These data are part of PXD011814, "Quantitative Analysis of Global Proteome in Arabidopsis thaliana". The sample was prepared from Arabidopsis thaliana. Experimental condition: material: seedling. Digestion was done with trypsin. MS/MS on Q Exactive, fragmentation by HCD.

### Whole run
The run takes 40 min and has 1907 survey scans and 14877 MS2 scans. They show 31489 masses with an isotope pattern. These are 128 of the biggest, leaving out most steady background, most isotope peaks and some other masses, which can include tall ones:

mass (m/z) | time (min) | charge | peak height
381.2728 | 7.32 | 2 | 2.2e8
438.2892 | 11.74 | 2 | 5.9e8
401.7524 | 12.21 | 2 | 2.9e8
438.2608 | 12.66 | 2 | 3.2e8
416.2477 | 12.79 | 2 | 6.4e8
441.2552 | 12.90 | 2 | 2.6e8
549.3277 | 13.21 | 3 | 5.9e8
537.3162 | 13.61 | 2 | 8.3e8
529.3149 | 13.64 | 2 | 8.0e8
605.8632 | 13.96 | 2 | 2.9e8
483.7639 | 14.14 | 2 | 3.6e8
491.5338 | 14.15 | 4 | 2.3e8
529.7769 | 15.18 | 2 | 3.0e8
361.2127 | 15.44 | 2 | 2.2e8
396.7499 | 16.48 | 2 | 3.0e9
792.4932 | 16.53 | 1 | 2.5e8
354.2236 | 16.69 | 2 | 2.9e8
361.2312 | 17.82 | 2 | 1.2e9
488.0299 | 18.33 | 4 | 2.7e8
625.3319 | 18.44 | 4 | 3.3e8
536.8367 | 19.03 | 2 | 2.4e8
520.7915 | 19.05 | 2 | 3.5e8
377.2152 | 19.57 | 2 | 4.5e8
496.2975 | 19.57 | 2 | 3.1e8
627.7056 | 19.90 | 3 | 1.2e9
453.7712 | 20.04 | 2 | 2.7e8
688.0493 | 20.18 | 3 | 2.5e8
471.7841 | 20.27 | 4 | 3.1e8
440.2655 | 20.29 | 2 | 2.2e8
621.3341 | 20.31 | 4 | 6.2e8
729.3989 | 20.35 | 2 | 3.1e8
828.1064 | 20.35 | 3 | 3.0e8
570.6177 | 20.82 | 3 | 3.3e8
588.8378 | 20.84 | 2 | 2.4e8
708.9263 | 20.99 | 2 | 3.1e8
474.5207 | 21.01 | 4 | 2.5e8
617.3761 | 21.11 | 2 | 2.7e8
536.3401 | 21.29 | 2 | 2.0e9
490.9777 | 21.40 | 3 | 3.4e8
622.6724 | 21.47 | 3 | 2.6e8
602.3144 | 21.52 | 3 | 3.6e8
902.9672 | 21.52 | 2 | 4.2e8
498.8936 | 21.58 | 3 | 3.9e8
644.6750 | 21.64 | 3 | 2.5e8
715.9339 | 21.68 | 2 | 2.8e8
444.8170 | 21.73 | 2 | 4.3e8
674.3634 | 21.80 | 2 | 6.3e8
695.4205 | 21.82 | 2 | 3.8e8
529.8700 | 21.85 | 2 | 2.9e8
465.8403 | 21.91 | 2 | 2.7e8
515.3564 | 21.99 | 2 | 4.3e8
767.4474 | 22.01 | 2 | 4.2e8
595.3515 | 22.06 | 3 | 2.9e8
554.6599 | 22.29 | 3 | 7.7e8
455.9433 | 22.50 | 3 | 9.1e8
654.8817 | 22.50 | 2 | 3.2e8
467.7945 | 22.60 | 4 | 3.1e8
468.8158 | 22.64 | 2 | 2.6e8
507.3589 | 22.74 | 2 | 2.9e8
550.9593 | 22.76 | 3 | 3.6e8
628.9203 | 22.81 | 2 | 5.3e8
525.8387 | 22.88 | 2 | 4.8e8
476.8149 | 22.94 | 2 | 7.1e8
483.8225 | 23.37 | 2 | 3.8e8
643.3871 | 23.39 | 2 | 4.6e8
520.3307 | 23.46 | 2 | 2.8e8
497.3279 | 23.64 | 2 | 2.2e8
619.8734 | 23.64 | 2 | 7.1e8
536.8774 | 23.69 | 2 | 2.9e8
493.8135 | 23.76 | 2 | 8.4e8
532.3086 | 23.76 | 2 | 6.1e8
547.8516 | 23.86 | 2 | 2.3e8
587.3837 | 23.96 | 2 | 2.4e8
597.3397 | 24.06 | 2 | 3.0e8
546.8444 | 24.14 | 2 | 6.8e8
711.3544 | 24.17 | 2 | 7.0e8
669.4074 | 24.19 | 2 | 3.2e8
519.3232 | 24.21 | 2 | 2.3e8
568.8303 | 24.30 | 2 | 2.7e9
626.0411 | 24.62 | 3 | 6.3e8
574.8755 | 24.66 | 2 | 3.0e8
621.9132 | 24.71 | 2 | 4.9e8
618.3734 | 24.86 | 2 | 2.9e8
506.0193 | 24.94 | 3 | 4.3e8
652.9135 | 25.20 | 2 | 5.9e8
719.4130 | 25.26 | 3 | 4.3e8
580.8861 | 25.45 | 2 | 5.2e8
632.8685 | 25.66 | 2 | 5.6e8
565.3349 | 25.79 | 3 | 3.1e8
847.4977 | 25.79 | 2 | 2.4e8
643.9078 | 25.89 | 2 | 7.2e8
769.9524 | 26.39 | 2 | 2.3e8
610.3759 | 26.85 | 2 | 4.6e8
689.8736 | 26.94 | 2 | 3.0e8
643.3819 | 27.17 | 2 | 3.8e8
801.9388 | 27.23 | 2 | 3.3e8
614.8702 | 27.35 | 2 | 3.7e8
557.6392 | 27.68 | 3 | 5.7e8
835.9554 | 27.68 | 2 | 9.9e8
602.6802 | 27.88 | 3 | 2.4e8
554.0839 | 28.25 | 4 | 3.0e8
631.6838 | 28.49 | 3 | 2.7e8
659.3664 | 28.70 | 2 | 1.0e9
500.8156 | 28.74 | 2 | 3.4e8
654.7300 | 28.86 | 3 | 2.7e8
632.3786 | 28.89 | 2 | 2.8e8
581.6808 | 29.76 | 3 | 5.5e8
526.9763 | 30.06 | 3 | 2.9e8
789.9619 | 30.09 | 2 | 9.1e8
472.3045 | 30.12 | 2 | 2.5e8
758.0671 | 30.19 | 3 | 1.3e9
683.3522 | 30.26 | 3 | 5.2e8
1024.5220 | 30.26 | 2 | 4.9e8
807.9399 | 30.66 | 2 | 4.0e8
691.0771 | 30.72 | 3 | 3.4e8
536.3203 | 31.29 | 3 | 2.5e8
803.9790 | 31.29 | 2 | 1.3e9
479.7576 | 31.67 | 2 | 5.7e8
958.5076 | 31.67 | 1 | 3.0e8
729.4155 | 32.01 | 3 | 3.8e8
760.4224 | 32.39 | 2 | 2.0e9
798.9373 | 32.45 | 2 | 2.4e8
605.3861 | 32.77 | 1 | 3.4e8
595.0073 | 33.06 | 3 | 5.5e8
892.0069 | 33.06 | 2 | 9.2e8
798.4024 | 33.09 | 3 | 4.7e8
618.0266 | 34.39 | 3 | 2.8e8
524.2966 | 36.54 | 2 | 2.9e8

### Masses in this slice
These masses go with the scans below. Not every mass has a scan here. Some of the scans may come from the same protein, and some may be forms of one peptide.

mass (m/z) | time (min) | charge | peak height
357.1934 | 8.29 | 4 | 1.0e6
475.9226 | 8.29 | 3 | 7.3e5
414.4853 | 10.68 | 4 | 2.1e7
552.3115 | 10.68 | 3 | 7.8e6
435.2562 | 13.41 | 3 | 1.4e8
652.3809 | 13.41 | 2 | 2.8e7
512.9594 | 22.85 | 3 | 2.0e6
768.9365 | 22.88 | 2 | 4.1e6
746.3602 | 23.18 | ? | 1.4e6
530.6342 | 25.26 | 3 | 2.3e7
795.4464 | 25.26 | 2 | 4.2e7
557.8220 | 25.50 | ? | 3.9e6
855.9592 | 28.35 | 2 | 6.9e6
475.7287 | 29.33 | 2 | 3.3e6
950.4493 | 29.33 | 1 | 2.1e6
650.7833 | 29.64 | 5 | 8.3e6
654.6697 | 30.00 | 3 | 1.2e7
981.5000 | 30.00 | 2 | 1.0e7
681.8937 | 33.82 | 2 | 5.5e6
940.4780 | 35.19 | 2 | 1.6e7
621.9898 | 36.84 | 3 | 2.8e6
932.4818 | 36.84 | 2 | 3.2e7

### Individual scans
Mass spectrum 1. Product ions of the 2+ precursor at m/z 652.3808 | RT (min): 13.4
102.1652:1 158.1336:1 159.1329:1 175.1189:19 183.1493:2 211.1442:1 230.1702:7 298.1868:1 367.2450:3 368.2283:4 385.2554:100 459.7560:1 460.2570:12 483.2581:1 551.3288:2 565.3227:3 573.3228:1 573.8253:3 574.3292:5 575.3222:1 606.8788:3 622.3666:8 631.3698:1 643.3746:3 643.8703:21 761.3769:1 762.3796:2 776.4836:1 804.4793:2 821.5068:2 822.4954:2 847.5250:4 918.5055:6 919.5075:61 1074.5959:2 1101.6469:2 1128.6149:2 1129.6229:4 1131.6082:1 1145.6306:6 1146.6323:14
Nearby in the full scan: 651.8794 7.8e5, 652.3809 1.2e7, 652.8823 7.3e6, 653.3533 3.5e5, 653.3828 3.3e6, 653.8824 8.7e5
ID: (tmt)-GC(cam)K(tmt)DPIR - favoured, 75%; else another sequence or form - outside chance, 25%
Peak assignments: y1 175.1189, y3 385.2554, b3 804.4793, b4 919.5075, b4²⁺ 460.2570, b6²⁺ 565.3227, y3-H2O 367.2450, y3-NH3 368.2283, y4-NH3 483.2581, a3 776.4836, precursor-H2O²⁺ 643.3746, precursor-NH3²⁺ 643.8703, int. PI-CO 183.1493, int. PI 211.1442, cleaved tag 230.1702

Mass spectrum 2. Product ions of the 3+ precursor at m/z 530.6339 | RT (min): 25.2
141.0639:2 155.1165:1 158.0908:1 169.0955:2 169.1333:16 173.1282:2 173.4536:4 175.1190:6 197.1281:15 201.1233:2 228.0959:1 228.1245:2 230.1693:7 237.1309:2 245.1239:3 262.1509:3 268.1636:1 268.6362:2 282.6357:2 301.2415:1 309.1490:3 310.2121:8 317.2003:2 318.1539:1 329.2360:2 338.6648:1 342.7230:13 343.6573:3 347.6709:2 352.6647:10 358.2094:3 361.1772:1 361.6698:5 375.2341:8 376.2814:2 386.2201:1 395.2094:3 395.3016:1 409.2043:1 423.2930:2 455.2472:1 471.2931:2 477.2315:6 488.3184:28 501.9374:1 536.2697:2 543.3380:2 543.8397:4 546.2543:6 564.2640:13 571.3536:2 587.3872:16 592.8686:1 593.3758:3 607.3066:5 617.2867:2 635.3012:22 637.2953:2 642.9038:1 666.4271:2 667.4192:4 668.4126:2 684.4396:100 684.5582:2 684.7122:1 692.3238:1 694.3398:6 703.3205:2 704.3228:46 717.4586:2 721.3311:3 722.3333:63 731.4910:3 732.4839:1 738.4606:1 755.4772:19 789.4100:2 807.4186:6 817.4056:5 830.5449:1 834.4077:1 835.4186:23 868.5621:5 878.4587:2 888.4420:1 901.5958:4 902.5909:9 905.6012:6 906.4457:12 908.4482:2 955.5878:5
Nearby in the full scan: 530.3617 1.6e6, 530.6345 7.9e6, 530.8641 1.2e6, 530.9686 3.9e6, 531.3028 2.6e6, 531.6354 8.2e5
ID: (tmt)-SC(cam)SASLAPVILSR - secure, 99%
Peak assignments: y1 175.1190, y2 262.1509, y3 375.2341, y4 488.3184, y5 587.3872, y6 684.4396, y6²⁺ 342.7230, y7 755.4772, y8 868.5621, y9 955.5878, b1 317.2003, b2 477.2315, b3 564.2640, b4 635.3012, b5 722.3333, b6 835.4186, b7 906.4457, y1-NH3 158.0908, y2-NH3 245.1239, y3-NH3 358.2094, y4-NH3 471.2931, y6-H2O 666.4271, y6-NH3 667.4192, b3-H2O 546.2543, b4-H2O 617.2867, b5-H2O 704.3228, b6-H2O 817.4056, b7-H2O 888.4420, a3 536.2697, a4 607.3066, a5 694.3398, a6 807.4186, a7 878.4587, int. AP 169.0955, int. PV-CO 169.1333, int. SL-CO 173.1282, int. PV 197.1281, int. SL 201.1233, int. APV 268.1636, int. PVI 310.2121, int. PVIL 423.2930, cleaved tag 230.1693

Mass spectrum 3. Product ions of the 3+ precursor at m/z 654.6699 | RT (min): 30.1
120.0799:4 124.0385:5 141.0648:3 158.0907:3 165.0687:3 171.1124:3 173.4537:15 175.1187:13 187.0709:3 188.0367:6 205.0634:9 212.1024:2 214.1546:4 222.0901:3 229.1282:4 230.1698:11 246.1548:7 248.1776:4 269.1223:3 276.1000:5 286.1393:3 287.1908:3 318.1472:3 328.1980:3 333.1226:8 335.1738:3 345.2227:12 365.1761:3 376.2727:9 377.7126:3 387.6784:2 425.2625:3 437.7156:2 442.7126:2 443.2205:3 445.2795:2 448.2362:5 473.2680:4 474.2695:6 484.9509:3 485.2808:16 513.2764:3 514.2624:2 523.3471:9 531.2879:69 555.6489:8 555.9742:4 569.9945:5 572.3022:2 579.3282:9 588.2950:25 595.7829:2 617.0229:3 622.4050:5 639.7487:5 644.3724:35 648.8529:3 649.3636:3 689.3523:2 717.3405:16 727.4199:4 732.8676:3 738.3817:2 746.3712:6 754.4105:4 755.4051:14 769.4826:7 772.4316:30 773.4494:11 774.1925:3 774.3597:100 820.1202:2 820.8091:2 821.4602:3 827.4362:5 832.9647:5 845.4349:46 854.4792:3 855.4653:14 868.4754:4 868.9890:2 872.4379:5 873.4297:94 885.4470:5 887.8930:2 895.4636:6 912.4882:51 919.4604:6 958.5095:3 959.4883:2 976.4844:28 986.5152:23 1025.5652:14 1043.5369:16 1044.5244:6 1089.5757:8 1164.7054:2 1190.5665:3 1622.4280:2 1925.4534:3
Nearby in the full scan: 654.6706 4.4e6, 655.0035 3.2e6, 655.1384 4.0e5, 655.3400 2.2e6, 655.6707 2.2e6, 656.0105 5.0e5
ID: (tmt)-GWDEGVIGM(ox)QIGEVAR - secure, 99%
Peak assignments: y1 175.1187, y2 246.1548, y3 345.2227, y4 474.2695, y5 531.2879, y6 644.3724, y7 772.4316, y8 919.4604, y9 976.4844, y10 1089.5757, b1 287.1908, b2 473.2680, b3 588.2950, b4 717.3405, b5 774.3597, b6 873.4297, b7 986.5152, b8 1043.5369, b9 1190.5665, y1-NH3 158.0907, y2-NH3 229.1282, y3-NH3 328.1980, y5-H2O 513.2764, y5-NH3 514.2624, y7-H2O 754.4105, y7-NH3 755.4051, y7-H2O²⁺ 377.7126, y8-CH4SO 855.4653, y9-CH4SO 912.4882, y10-CH4SO 1025.5652, a2 445.2795, a5 746.3712, a6 845.4349, int. IG 171.1124, int. EG 187.0709, int. GM(ox) 205.0634, int. M(ox)Q 276.1000, int. EGV 286.1393, int. IGM(ox) 318.1472, int. GM(ox)Q 333.1226, cleaved tag 230.1698

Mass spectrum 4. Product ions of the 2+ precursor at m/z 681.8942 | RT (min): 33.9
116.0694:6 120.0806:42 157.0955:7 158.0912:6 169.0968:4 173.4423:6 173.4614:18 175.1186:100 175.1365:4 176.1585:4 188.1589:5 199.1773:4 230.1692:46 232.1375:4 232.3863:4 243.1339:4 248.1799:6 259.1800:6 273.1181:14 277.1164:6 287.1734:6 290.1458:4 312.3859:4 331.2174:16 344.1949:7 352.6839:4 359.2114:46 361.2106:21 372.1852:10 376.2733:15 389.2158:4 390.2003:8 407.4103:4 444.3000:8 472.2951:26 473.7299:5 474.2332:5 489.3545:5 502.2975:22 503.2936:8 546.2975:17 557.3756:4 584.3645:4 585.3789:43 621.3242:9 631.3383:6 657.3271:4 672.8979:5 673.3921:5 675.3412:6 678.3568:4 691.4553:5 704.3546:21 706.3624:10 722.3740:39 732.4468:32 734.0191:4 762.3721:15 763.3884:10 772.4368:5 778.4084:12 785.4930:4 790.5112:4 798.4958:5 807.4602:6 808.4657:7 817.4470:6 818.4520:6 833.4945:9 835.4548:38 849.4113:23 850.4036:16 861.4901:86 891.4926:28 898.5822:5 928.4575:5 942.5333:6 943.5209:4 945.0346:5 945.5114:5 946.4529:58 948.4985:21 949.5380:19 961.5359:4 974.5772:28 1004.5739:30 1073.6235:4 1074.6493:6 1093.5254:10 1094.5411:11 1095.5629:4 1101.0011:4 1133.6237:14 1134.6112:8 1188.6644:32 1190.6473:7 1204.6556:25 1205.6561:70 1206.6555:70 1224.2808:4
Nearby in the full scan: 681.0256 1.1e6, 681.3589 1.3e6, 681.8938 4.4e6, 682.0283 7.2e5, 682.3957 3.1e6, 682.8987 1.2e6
ID: (tmt)-EILFEIVDR - secure, 99%
Peak assignments: y1 175.1186, y2 290.1458, y3 389.2158, y4 502.2975, y5 631.3383, y6 778.4084, y7 891.4926, y8 1004.5739, b1 359.2114, b2 472.2951, b3 585.3789, b4 732.4468, b5 861.4901, b6 974.5772, b8 1188.6644, y1-NH3 158.0912, y2-NH3 273.1181, y3-NH3 372.1852, a1 331.2174, a2 444.3000, a5 833.4945, int. EI 243.1339, int. FE 277.1164, int. LFE 390.2003, imm. F 120.0806, cleaved tag 230.1692

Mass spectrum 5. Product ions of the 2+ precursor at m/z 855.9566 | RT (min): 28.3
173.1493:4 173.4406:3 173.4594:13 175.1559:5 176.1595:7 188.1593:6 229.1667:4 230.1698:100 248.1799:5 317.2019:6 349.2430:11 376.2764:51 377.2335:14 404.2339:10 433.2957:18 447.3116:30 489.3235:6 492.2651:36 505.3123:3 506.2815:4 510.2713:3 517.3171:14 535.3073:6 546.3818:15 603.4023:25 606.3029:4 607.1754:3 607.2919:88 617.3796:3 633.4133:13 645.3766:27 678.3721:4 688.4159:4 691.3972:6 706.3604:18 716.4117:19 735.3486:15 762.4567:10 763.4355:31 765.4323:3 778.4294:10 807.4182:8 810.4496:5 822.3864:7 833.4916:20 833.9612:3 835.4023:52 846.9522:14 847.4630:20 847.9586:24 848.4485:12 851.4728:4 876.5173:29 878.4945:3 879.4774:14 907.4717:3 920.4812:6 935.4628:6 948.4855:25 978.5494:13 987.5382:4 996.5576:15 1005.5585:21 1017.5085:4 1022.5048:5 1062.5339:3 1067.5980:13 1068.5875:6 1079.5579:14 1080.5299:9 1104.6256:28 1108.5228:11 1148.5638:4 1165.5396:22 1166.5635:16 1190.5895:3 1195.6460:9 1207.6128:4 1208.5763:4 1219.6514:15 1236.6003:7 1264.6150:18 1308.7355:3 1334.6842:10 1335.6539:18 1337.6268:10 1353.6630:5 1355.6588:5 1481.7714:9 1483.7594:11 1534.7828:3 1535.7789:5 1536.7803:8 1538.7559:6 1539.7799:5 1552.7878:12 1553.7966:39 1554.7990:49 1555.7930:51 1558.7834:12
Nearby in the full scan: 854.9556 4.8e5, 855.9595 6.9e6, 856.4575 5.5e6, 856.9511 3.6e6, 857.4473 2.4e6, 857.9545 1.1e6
ID: (tmt)-FDDVELC(cam)GVAK(tmt) - secure, 99%
Peak assignments: y1 376.2764, y2 447.3116, y3 546.3818, y4 603.4023, y5 763.4355, y6 876.5173, y7 1005.5585, y8 1104.6256, y9 1219.6514, y10 1334.6842, b1 377.2335, b2 492.2651, b3 607.2919, b4 706.3604, b5 835.4023, b6 948.4855, b7 1108.5228, b8 1165.5396, b9 1264.6150, b10 1335.6539, y7-H2O 987.5382, a1 349.2430, a7 1080.5299, precursor-H2O²⁺ 846.9522, cleaved tag 230.1698

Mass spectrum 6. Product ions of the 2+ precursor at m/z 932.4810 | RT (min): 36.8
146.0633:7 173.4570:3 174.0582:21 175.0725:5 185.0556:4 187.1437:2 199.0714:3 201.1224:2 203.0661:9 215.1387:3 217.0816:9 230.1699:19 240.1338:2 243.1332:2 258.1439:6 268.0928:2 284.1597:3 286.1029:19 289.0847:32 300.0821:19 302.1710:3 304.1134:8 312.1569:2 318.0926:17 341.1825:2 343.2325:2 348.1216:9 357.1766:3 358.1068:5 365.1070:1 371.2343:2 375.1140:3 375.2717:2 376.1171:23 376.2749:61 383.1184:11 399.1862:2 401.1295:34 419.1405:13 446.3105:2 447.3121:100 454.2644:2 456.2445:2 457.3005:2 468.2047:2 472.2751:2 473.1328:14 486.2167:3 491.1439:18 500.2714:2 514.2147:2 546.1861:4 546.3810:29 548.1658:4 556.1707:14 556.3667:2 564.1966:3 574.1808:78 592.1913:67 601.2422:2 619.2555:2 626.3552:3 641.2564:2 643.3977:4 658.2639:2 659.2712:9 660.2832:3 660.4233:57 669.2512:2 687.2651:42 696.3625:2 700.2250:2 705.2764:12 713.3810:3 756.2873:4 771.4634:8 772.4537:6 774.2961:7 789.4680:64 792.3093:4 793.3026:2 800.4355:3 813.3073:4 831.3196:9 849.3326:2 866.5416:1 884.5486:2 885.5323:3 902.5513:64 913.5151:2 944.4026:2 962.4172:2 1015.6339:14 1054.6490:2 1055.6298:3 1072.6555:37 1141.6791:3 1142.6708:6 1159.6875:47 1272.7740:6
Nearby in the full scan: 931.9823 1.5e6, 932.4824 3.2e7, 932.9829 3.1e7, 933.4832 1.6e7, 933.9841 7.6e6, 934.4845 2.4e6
ID: (ac)-MDSDTLSGLLENVAK(tmt) - secure, 99%
Peak assignments: y1 376.2749, y2 447.3121, y3 546.3810, y4 660.4233, y5 789.4680, y6 902.5513, y7 1015.6339, y8 1072.6555, y9 1159.6875, y10 1272.7740, b1 174.0582, b2 289.0847, b3 376.1171, b4 491.1439, b5 592.1913, b6 705.2764, b7 792.3093, b8 849.3326, b9 962.4172, y4-NH3 643.3977, y5-H2O 771.4634, y8-H2O 1054.6490, y8-NH3 1055.6298, y9-H2O 1141.6791, y9-NH3 1142.6708, b3-H2O 358.1068, b4-H2O 473.1328, b5-H2O 574.1808, b6-H2O 687.2651, b7-H2O 774.2961, b8-H2O 831.3196, b9-H2O 944.4026, a1 146.0633, a3 348.1216, a5 564.1966, int. DS-CO 175.0725, int. DS-H2O 185.0556, int. TL-CO 187.1437, int. DT-H2O 199.0714, int. LS 201.1224, int. DS 203.0661, int. TL 215.1387, int. DT 217.0816, int. LSG-H2O 240.1338, int. LE 243.1332, int. LSG 258.1439, int. TLS-H2O 284.1597, int. SDT-H2O 286.1029, int. DSD-H2O 300.0821, int. TLS 302.1710, int. SDT 304.1134, int. DSD 318.0926, int. LEN 357.1766, int. DSDT 419.1405, int. LENV 456.2445, cleaved tag 230.1699

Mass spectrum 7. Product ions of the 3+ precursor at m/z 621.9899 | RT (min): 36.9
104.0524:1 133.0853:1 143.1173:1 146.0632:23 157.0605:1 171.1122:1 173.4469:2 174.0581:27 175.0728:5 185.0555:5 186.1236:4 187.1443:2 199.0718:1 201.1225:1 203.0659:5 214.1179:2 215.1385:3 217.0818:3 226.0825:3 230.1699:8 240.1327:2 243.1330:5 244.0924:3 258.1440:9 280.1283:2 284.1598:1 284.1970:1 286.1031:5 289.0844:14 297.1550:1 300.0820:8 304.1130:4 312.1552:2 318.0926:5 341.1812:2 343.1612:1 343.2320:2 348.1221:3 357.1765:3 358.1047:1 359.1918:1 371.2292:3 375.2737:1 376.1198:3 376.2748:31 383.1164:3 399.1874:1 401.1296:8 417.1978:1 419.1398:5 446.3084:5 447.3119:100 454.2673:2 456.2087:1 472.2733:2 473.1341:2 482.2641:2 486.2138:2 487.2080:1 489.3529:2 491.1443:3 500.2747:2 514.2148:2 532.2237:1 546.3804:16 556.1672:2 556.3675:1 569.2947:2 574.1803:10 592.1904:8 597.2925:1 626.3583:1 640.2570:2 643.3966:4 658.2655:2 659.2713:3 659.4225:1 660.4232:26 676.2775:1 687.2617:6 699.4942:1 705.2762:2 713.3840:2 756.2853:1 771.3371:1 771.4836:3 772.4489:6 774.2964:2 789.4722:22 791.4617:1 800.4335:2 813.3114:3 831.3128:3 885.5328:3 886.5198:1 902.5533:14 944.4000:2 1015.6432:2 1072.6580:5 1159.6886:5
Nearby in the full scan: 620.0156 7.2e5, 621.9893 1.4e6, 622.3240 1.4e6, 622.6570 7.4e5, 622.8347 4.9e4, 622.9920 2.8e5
The same neutral mass as scan 6, at another charge and at about the same time. Shared peaks include scan 6's y2, y3, y4, y5, y6, y7, y8 and y9.
ID: (ac)-MDSDTLSGLLENVAK(tmt) - secure, 99%
Peak assignments: y1 376.2748, y2 447.3119, y3 546.3804, y4 660.4232, y5 789.4722, y6 902.5533, y7 1015.6432, y8 1072.6580, y9 1159.6886, b1 174.0581, b2 289.0844, b3 376.1198, b4 491.1443, b5 592.1904, b6 705.2762, y4-NH3 643.3966, y5-NH3 772.4489, y6-NH3 885.5328, b3-H2O 358.1047, b4-H2O 473.1341, b5-H2O 574.1803, b6-H2O 687.2617, b7-H2O 774.2964, b8-H2O 831.3128, b9-H2O 944.4000, a1 146.0632, a3 348.1221, int. GL-CO 143.1173, int. GL 171.1122, int. DS-CO 175.0728, int. DS-H2O 185.0555, int. NV-CO 186.1236, int. TL-CO 187.1443, int. DT-H2O 199.0718, int. LS 201.1225, int. DS 203.0659, int. NV 214.1179, int. TL 215.1385, int. DT 217.0818, int. EN-H2O 226.0825, int. LSG-H2O 240.1327, int. LE 243.1330, int. EN 244.0924, int. LSG 258.1440, int. GLL 284.1970, int. SDT-H2O 286.1031, int. DSD-H2O 300.0820, int. SDT 304.1130, int. DSD 318.0926, int. ENV 343.1612, int. LEN 357.1765, int. TLSG 359.1918, int. LSGL 371.2292, int. SDTL 417.1978, int. DSDT 419.1398, imm. M 104.0524, cleaved tag 230.1699

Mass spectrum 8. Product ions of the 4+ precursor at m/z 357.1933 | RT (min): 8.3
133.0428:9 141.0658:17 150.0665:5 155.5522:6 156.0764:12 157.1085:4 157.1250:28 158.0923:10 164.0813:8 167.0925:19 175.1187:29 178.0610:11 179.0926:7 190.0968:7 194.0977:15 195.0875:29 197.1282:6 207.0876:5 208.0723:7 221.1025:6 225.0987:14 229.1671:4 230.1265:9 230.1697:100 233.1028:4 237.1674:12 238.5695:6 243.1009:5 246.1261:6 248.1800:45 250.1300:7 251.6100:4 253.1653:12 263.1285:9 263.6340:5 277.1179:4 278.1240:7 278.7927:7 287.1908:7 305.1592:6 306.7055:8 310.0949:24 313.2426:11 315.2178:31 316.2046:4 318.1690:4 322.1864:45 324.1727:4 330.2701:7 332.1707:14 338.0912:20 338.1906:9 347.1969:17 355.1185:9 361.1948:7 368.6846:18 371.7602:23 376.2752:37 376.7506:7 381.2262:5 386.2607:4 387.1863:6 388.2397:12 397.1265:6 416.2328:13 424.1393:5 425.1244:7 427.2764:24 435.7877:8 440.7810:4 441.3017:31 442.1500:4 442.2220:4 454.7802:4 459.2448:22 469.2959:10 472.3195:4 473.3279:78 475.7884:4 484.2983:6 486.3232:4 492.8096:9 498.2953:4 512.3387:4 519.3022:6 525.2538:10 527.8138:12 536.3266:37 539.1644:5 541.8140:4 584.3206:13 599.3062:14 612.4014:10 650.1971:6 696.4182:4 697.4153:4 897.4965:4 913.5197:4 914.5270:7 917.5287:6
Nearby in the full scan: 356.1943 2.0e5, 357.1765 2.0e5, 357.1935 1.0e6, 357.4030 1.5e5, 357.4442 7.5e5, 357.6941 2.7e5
ID: C(cam)GHSNQLRPK(tmt) - secure, 99%
Peak assignments: y1 376.2752, y2 473.3279, y2²⁺ 237.1674, y3²⁺ 315.2178, y4²⁺ 371.7602, y5²⁺ 435.7877, y6²⁺ 492.8096, y7²⁺ 536.3266, b3 355.1185, b3²⁺ 178.0610, b4 442.1500, y3-NH3 612.4014, y3-NH3²⁺ 306.7055, y5-NH3²⁺ 427.2764, y6-NH3²⁺ 484.2983, y7-NH3²⁺ 527.8138, b4-H2O 424.1393, b5-NH3 539.1644, a1 133.0428, cleaved tag 230.1697

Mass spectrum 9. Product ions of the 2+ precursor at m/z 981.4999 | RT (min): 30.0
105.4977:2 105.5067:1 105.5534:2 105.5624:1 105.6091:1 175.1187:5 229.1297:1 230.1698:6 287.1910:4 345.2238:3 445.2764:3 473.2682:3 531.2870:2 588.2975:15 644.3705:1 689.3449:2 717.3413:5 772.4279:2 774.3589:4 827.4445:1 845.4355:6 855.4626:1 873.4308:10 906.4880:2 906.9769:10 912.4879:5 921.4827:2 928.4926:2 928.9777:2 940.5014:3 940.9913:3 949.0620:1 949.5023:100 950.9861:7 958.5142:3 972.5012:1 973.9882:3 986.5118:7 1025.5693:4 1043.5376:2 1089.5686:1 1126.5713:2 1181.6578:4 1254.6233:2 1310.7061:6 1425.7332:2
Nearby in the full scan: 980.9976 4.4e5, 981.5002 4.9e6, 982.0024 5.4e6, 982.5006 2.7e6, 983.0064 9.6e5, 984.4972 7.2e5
Same neutral mass as scan 3, at another charge and at about the same time. Recurring here: scan 3's b7, b8, y1, y3, y5, y6, y7 and y10.
ID: (tmt)-GWDEGVIGM(ox)QIGEVAR - secure, 99%
Peak assignments: y1 175.1187, y3 345.2238, y5 531.2870, y6 644.3705, y7 772.4279, y10 1089.5686, b1 287.1910, b2 473.2682, b3 588.2975, b4 717.3413, b5 774.3589, b6 873.4308, b7 986.5118, b8 1043.5376, y2-NH3 229.1297, y8-CH4SO 855.4626, y9-CH4SO 912.4879, y10-CH4SO 1025.5693, y12-CH4SO 1181.6578, y13-CH4SO 1310.7061, y14-CH4SO 1425.7332, b9-CH4SO 1126.5713, b10-CH4SO 1254.6233, a2 445.2764, a4 689.3449, a6 845.4355, a7 958.5142, precursor-CH4SO²⁺ 949.5023, precursor-H2O²⁺ 972.5012, cleaved tag 230.1698

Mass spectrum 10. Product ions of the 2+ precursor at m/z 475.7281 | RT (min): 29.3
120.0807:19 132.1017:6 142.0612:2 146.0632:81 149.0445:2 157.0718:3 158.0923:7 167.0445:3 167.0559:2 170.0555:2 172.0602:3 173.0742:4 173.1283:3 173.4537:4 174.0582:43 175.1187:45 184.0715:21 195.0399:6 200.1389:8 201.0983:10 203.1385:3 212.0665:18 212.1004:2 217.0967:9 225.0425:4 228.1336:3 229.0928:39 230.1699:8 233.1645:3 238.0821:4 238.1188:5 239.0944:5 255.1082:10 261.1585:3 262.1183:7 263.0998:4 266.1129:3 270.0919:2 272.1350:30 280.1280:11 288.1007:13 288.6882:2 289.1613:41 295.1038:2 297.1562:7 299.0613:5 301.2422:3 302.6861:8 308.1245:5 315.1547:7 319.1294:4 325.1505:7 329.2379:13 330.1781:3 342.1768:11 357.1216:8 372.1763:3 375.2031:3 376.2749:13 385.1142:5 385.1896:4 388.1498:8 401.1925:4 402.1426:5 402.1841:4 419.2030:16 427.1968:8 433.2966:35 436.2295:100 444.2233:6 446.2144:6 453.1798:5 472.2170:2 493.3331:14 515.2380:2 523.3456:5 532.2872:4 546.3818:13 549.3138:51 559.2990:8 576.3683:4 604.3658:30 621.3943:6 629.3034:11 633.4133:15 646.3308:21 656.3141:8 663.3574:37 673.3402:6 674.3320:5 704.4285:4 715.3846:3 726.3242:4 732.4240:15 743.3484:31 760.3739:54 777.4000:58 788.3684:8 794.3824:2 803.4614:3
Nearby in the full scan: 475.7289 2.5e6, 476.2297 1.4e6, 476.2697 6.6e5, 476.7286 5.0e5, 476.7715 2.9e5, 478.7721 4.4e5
ID: (ac)-MNNLFNR - secure, 99%
Peak assignments: y1 175.1187, y2 289.1613, y3 436.2295, y4 549.3138, y5 663.3574, y6 777.4000, b1 174.0582, b2 288.1007, b3 402.1426, y1-NH3 158.0923, y2-NH3 272.1350, y3-NH3 419.2030, y4-NH3 532.2872, y5-NH3 646.3308, y6-NH3 760.3739, b2-H2O 270.0919, b3-NH3 385.1142, a1 146.0632, int. NL-CO 200.1389, int. NN-CO 201.0983, int. NL 228.1336, int. NN 229.0928, int. LF-CO 233.1645, int. LF 261.1585, int. FN 262.1183, int. NNL 342.1768, int. NLF 375.2031, imm. F 120.0807

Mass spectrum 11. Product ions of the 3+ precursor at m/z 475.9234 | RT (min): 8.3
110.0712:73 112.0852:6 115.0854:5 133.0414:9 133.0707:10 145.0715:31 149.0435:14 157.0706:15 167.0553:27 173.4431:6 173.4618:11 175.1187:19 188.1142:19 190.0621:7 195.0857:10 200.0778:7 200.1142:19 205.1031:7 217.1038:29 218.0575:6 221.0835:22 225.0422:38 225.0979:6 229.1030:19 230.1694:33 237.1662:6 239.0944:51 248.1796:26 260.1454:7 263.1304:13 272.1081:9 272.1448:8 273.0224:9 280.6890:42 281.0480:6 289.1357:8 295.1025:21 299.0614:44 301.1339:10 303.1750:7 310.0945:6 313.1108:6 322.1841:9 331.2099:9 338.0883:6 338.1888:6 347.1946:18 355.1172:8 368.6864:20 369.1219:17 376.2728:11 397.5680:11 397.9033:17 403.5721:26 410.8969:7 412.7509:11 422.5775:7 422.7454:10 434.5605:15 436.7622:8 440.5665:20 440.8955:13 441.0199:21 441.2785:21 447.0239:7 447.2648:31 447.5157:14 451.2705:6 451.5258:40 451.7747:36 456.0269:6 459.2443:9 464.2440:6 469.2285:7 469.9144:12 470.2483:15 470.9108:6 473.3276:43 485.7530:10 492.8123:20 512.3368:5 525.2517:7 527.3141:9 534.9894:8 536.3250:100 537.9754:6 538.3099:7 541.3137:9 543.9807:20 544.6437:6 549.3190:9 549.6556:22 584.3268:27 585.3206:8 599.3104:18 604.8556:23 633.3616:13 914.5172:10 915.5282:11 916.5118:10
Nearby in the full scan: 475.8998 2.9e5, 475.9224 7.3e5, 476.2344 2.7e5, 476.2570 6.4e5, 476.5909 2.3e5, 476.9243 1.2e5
Same neutral mass as scan 8, in a different charge state and at about the same time. Shared peaks include that scan's b3, y1, y2, y2²⁺, y6²⁺ and y7²⁺.
ID: C(cam)GHSNQLRPK(tmt) - secure, 99%
Peak assignments: y1 376.2728, y2 473.3276, y2²⁺ 237.1662, y6²⁺ 492.8123, y7²⁺ 536.3250, y8²⁺ 604.8556, y8³⁺ 403.5721, y9²⁺ 633.3616, y9³⁺ 422.5775, b2 218.0575, b3 355.1172, y7-H2O²⁺ 527.3141, a1 133.0414, a2 190.0621, precursor-H2O³⁺ 469.9144, precursor-NH3³⁺ 470.2483, imm. H 110.0712, imm. R-NH3 112.0852, cleaved tag 230.1694

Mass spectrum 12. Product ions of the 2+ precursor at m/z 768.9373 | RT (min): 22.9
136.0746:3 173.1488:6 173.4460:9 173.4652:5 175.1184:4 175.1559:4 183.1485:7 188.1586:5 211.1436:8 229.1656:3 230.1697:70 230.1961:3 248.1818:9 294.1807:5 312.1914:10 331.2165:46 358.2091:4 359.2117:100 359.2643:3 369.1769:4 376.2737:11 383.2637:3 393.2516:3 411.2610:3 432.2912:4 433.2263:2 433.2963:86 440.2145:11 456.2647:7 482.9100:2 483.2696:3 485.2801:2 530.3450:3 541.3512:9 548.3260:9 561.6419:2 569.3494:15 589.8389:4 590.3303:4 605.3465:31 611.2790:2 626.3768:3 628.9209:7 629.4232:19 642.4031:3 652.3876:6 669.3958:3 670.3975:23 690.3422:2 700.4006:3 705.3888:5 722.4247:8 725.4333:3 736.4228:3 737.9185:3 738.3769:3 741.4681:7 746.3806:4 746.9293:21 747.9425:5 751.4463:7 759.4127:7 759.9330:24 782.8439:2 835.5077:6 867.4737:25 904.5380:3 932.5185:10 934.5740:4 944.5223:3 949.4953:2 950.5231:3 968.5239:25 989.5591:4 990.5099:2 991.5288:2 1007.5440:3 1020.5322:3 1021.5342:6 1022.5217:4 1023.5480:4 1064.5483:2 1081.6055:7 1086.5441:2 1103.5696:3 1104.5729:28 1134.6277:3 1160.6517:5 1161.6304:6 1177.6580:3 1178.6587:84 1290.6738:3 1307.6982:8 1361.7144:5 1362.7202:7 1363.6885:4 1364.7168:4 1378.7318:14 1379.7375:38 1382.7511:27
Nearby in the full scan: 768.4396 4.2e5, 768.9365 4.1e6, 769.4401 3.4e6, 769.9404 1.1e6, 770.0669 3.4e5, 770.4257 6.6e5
ID: (tmt)-EPLTVYGDGK(tmt) - secure, 99%
Peak assignments: y1 376.2737, y2 433.2963, y3 548.3260, y4 605.3465, y6 867.4737, y7 968.5239, y8 1081.6055, y9 1178.6587, y9²⁺ 589.8389, b1 359.2117, b2 456.2647, b3 569.3494, b4 670.3975, b6 932.5185, b7 989.5591, b8 1104.5729, y7-H2O 950.5231, y9-H2O 1160.6517, y9-NH3 1161.6304, b4-H2O 652.3876, b5-H2O 751.4463, a1 331.2165, a3 541.3512, a4 642.4031, a6 904.5380, precursor-H2O²⁺ 759.9330, int. PL-CO 183.1485, int. PL 211.1436, int. PLT-H2O 294.1807, int. PLT 312.1914, int. PLTV 411.2610, imm. Y 136.0746, cleaved tag 230.1697

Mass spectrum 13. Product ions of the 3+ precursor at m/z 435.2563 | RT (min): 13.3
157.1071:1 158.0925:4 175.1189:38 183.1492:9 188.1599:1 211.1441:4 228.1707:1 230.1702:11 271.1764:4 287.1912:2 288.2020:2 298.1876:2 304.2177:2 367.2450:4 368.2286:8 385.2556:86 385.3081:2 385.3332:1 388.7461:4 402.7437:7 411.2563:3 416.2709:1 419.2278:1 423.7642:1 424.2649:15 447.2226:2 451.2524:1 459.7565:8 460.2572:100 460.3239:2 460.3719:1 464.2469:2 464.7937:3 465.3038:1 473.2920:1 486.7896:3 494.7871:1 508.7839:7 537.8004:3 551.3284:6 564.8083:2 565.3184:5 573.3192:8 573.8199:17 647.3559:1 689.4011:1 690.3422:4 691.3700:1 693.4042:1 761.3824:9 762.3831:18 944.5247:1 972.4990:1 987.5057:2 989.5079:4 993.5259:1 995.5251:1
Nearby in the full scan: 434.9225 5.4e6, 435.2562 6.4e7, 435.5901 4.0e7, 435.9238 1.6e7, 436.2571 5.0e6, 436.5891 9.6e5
ID: (tmt)-GC(cam)K(tmt)DPIR - secure, 99%
Peak assignments: y1 175.1189, y2 288.2020, y3 385.2556, b1 287.1912, b2 447.2226, b3²⁺ 402.7437, b4²⁺ 460.2572, b5²⁺ 508.7839, y1-H2O 157.1071, y1-NH3 158.0925, y2-NH3 271.1764, y3-H2O 367.2450, y3-NH3 368.2286, b4-H2O²⁺ 451.2524, a2 419.2278, int. PI-CO 183.1492, int. PI 211.1441, int. K(tmt)D 473.2920, cleaved tag 230.1702

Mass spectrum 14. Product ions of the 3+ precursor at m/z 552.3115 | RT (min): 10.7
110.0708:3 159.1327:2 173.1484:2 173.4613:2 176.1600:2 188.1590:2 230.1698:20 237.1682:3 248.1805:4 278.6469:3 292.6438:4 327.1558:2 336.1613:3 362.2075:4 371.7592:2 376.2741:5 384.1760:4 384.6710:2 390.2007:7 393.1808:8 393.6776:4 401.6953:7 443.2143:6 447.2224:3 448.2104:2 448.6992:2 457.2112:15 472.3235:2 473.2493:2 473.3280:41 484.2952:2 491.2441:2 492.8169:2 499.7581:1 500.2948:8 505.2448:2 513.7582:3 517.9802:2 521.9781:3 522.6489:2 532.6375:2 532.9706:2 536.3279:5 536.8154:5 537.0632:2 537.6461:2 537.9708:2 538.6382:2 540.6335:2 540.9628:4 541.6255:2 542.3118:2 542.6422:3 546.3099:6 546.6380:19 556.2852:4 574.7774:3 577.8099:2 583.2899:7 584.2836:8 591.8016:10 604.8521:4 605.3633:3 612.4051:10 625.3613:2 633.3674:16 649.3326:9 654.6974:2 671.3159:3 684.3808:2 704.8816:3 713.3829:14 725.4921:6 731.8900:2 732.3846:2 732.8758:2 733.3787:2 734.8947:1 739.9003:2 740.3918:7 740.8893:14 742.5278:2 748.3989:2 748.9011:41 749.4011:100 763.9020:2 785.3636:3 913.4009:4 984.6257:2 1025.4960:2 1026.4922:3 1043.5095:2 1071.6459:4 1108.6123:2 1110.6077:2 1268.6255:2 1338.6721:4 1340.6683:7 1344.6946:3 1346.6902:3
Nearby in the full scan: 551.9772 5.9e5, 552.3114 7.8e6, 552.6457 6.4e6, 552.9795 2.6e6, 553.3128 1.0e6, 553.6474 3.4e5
Against scan 11, this peptide measures about 229.16 Da heavier. The peaks in common include scan 11's y1, y2, y2²⁺, y6²⁺, y7²⁺, y8²⁺ and y9²⁺. Moved by the same mass: that scan's b2 to 447.2224, b3 to 584.2836.
ID: (tmt)-C(cam)GHSNQLRPK(tmt) - secure, 99%
Peak assignments: y1 376.2741, y2 473.3280, y2²⁺ 237.1682, y4 742.5278, y4²⁺ 371.7592, y6 984.6257, y6²⁺ 492.8169, y7 1071.6459, y7²⁺ 536.3279, y8²⁺ 604.8521, y9²⁺ 633.3674, b1 390.2007, b2 447.2224, b3 584.2836, b3²⁺ 292.6438, b4 671.3159, b4²⁺ 336.1613, b5 785.3636, b5²⁺ 393.1808, b6 913.4009, b6²⁺ 457.2112, b7 1026.4922, b7²⁺ 513.7582, b8²⁺ 591.8016, y3-NH3 612.4051, y4-NH3 725.4921, y6-NH3²⁺ 484.2952, b4-H2O²⁺ 327.1558, b5-H2O²⁺ 384.1760, b5-NH3²⁺ 384.6710, b6-H2O²⁺ 448.2104, b6-NH3²⁺ 448.6992, b7-NH3²⁺ 505.2448, b8-NH3²⁺ 583.2899, a1 362.2075, a3 556.2852, precursor-H2O³⁺ 546.3099, precursor-NH3³⁺ 546.6380, imm. H 110.0708, cleaved tag 230.1698

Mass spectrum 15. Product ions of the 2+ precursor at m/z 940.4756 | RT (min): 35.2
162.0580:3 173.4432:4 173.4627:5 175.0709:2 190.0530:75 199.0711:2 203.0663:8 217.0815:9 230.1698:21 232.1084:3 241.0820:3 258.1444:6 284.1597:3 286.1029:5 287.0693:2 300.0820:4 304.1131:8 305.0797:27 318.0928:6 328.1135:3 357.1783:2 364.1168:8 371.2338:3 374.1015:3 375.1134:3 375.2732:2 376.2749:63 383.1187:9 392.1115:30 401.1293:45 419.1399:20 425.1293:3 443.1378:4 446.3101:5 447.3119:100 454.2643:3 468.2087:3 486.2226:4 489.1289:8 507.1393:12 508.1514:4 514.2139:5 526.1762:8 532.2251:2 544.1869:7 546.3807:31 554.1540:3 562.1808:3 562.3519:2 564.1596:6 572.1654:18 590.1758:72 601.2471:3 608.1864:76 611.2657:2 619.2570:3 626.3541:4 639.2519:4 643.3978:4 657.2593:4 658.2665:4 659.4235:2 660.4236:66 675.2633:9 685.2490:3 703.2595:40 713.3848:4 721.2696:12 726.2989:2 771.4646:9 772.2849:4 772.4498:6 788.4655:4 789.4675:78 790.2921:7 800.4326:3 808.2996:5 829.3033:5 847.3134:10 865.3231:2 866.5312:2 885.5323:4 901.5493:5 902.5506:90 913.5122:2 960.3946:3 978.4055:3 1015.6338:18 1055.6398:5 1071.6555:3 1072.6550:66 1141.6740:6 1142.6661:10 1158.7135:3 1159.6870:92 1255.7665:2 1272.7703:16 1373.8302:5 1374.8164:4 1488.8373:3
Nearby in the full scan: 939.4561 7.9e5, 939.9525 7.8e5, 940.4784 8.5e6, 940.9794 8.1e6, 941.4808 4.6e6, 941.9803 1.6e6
Against scan 7, the neutral mass is about 15.99 Da heavier. Recurring here: that scan's y2, y3, y4, y5, y6, y7, y8 and y9. Shifted by that mass: that scan's b1 to 190.0530, b2 to 305.0797, b3 to 392.1115, b4 to 507.1393, b5 to 608.1864.
ID: (ac)-M(ox)DSDTLSGLLENVAK(tmt) - secure, 99%
Peak assignments: y1 376.2749, y2 447.3119, y3 546.3807, y4 660.4236, y5 789.4675, y6 902.5506, y7 1015.6338, y8 1072.6550, y9 1159.6870, y10 1272.7703, y11 1373.8302, y12 1488.8373, b1 190.0530, b2 305.0797, b3 392.1115, b4 507.1393, b5 608.1864, b6 721.2696, b7 808.2996, b8 865.3231, b9 978.4055, y4-NH3 643.3978, y9-H2O 1141.6740, y9-NH3 1142.6661, b2-CH4SO 241.0820, b2-H2O 287.0693, b3-CH4SO 328.1135, b3-H2O 374.1015, b4-CH4SO 443.1378, b4-H2O 489.1289, b5-CH4SO 544.1869, b5-H2O 590.1758, b6-H2O 703.2595, b7-H2O 790.2921, b8-H2O 847.3134, b9-H2O 960.3946, a1 162.0580, a3 364.1168, int. DS-CO 175.0709, int. DT-H2O 199.0711, int. DS 203.0663, int. DT 217.0815, int. LSG 258.1444, int. SDT-H2O 286.1029, int. DSD-H2O 300.0820, int. SDT 304.1131, int. DSD 318.0928, int. LEN 357.1783, int. DSDT 419.1399, cleaved tag 230.1698

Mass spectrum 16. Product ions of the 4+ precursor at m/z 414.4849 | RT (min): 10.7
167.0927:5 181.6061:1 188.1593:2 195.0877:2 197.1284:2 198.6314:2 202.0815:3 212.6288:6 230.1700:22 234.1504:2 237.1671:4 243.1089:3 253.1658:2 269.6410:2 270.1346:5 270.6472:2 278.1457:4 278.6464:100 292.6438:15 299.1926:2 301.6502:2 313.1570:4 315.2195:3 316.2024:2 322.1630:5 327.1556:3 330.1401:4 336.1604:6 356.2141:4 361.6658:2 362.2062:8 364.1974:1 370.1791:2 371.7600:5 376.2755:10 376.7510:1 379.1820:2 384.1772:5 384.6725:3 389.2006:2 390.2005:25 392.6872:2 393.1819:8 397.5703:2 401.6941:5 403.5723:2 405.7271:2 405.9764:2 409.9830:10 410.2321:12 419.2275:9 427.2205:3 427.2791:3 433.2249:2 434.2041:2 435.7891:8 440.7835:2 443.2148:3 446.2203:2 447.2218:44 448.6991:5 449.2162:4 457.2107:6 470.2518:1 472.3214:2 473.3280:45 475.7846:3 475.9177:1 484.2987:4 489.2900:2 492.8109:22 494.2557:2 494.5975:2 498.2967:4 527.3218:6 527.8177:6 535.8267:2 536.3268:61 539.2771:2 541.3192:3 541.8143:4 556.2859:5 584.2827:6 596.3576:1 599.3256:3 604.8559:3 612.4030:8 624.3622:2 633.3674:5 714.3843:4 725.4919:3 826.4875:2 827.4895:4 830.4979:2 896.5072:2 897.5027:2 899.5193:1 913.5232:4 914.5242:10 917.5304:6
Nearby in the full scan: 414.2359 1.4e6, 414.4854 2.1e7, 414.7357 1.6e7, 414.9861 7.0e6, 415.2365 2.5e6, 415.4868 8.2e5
Same neutral mass as scan 14, in a different charge state and at about the same time. Recurring here: that scan's y1, y2, y2²⁺, y4²⁺, y6²⁺, y7²⁺, y8²⁺ and y9²⁺.
ID: (tmt)-C(cam)GHSNQLRPK(tmt) - secure, 99%
Peak assignments: y1 376.2755, y2 473.3280, y2²⁺ 237.1671, y3²⁺ 315.2195, y4²⁺ 371.7600, y5²⁺ 435.7891, y6²⁺ 492.8109, y7²⁺ 536.3268, y8²⁺ 604.8559, y8³⁺ 403.5723, y9²⁺ 633.3674, b1 390.2005, b2 447.2218, b3 584.2827, b3²⁺ 292.6438, b4²⁺ 336.1604, b5²⁺ 393.1819, b6²⁺ 457.2107, b9³⁺ 427.2205, y3-NH3 612.4030, y4-NH3 725.4919, y5-NH3²⁺ 427.2791, y6-NH3²⁺ 484.2987, y7-H2O²⁺ 527.3218, y7-NH3²⁺ 527.8177, y9-H2O²⁺ 624.3622, b4-H2O²⁺ 327.1556, b5-H2O²⁺ 384.1772, b5-NH3²⁺ 384.6725, b6-NH3²⁺ 448.6991, a1 362.2062, a2 419.2275, a3 556.2859, precursor-H2O⁴⁺ 409.9830, precursor-NH3⁴⁺ 410.2321, int. GH-CO 167.0927, int. GH 195.0877, int. SN 202.0815, int. NQ 243.1089, int. SNQ 330.1401, cleaved tag 230.1700

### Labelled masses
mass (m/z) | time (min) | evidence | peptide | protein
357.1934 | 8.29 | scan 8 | C(cam)GHSNQLRPK(tmt) | RPL40A
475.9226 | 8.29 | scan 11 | C(cam)GHSNQLRPK(tmt) | RPL40A
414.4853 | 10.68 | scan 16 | (tmt)-C(cam)GHSNQLRPK(tmt) | RPL40A
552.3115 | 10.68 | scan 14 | (tmt)-C(cam)GHSNQLRPK(tmt) | RPL40A
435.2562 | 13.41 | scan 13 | (tmt)-GC(cam)K(tmt)DPIR | MSR4
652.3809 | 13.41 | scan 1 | (tmt)-GC(cam)K(tmt)DPIR (uncertain) | MSR4, if the peptide is right
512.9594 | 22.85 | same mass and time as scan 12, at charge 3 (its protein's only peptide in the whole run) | (tmt)-EPLTVYGDGK(tmt) | UXS2 (or a close relative) (rests on one peptide)
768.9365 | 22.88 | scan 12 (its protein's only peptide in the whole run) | (tmt)-EPLTVYGDGK(tmt) | UXS2 (or a close relative) (rests on one peptide)
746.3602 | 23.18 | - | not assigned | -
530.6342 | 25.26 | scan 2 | (tmt)-SC(cam)SASLAPVILSR | AAE3
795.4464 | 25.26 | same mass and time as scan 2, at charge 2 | (tmt)-SC(cam)SASLAPVILSR | AAE3
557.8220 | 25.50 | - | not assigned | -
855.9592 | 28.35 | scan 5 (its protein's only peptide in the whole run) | (tmt)-FDDVELC(cam)GVAK(tmt) | EMB2731 (rests on one peptide)
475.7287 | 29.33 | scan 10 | (ac)-MNNLFNR | MSR4
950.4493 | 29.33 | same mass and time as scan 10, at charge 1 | (ac)-MNNLFNR | MSR4
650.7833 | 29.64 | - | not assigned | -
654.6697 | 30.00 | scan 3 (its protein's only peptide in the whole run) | (tmt)-GWDEGVIGM(ox)QIGEVAR | FKBP12 (rests on one peptide)
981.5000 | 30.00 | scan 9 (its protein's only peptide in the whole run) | (tmt)-GWDEGVIGM(ox)QIGEVAR | FKBP12 (rests on one peptide)
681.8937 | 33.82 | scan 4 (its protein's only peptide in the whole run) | (tmt)-EILFEIVDR | GGP1 (or a close relative) (rests on one peptide)
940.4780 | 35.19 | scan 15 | (ac)-M(ox)DSDTLSGLLENVAK(tmt) | AAE3
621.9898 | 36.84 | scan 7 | (ac)-MDSDTLSGLLENVAK(tmt) | AAE3
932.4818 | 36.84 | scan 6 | (ac)-MDSDTLSGLLENVAK(tmt) | AAE3

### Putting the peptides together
- Scans 2, 6, 7 and 15: 2 peptides of Oxalate--CoA ligase (AAE3, Q9SMT7). These scans cover residues 1-15 and 287-299 of its 514 residues.
- Scans 10 and 13: 2 peptides of Peptide methionine sulfoxide reductase A4, chloroplastic (MSR4, P54150). These scans cover residues 54-60 and 249-255 of its 258 residues. Scan 1 may belong here too.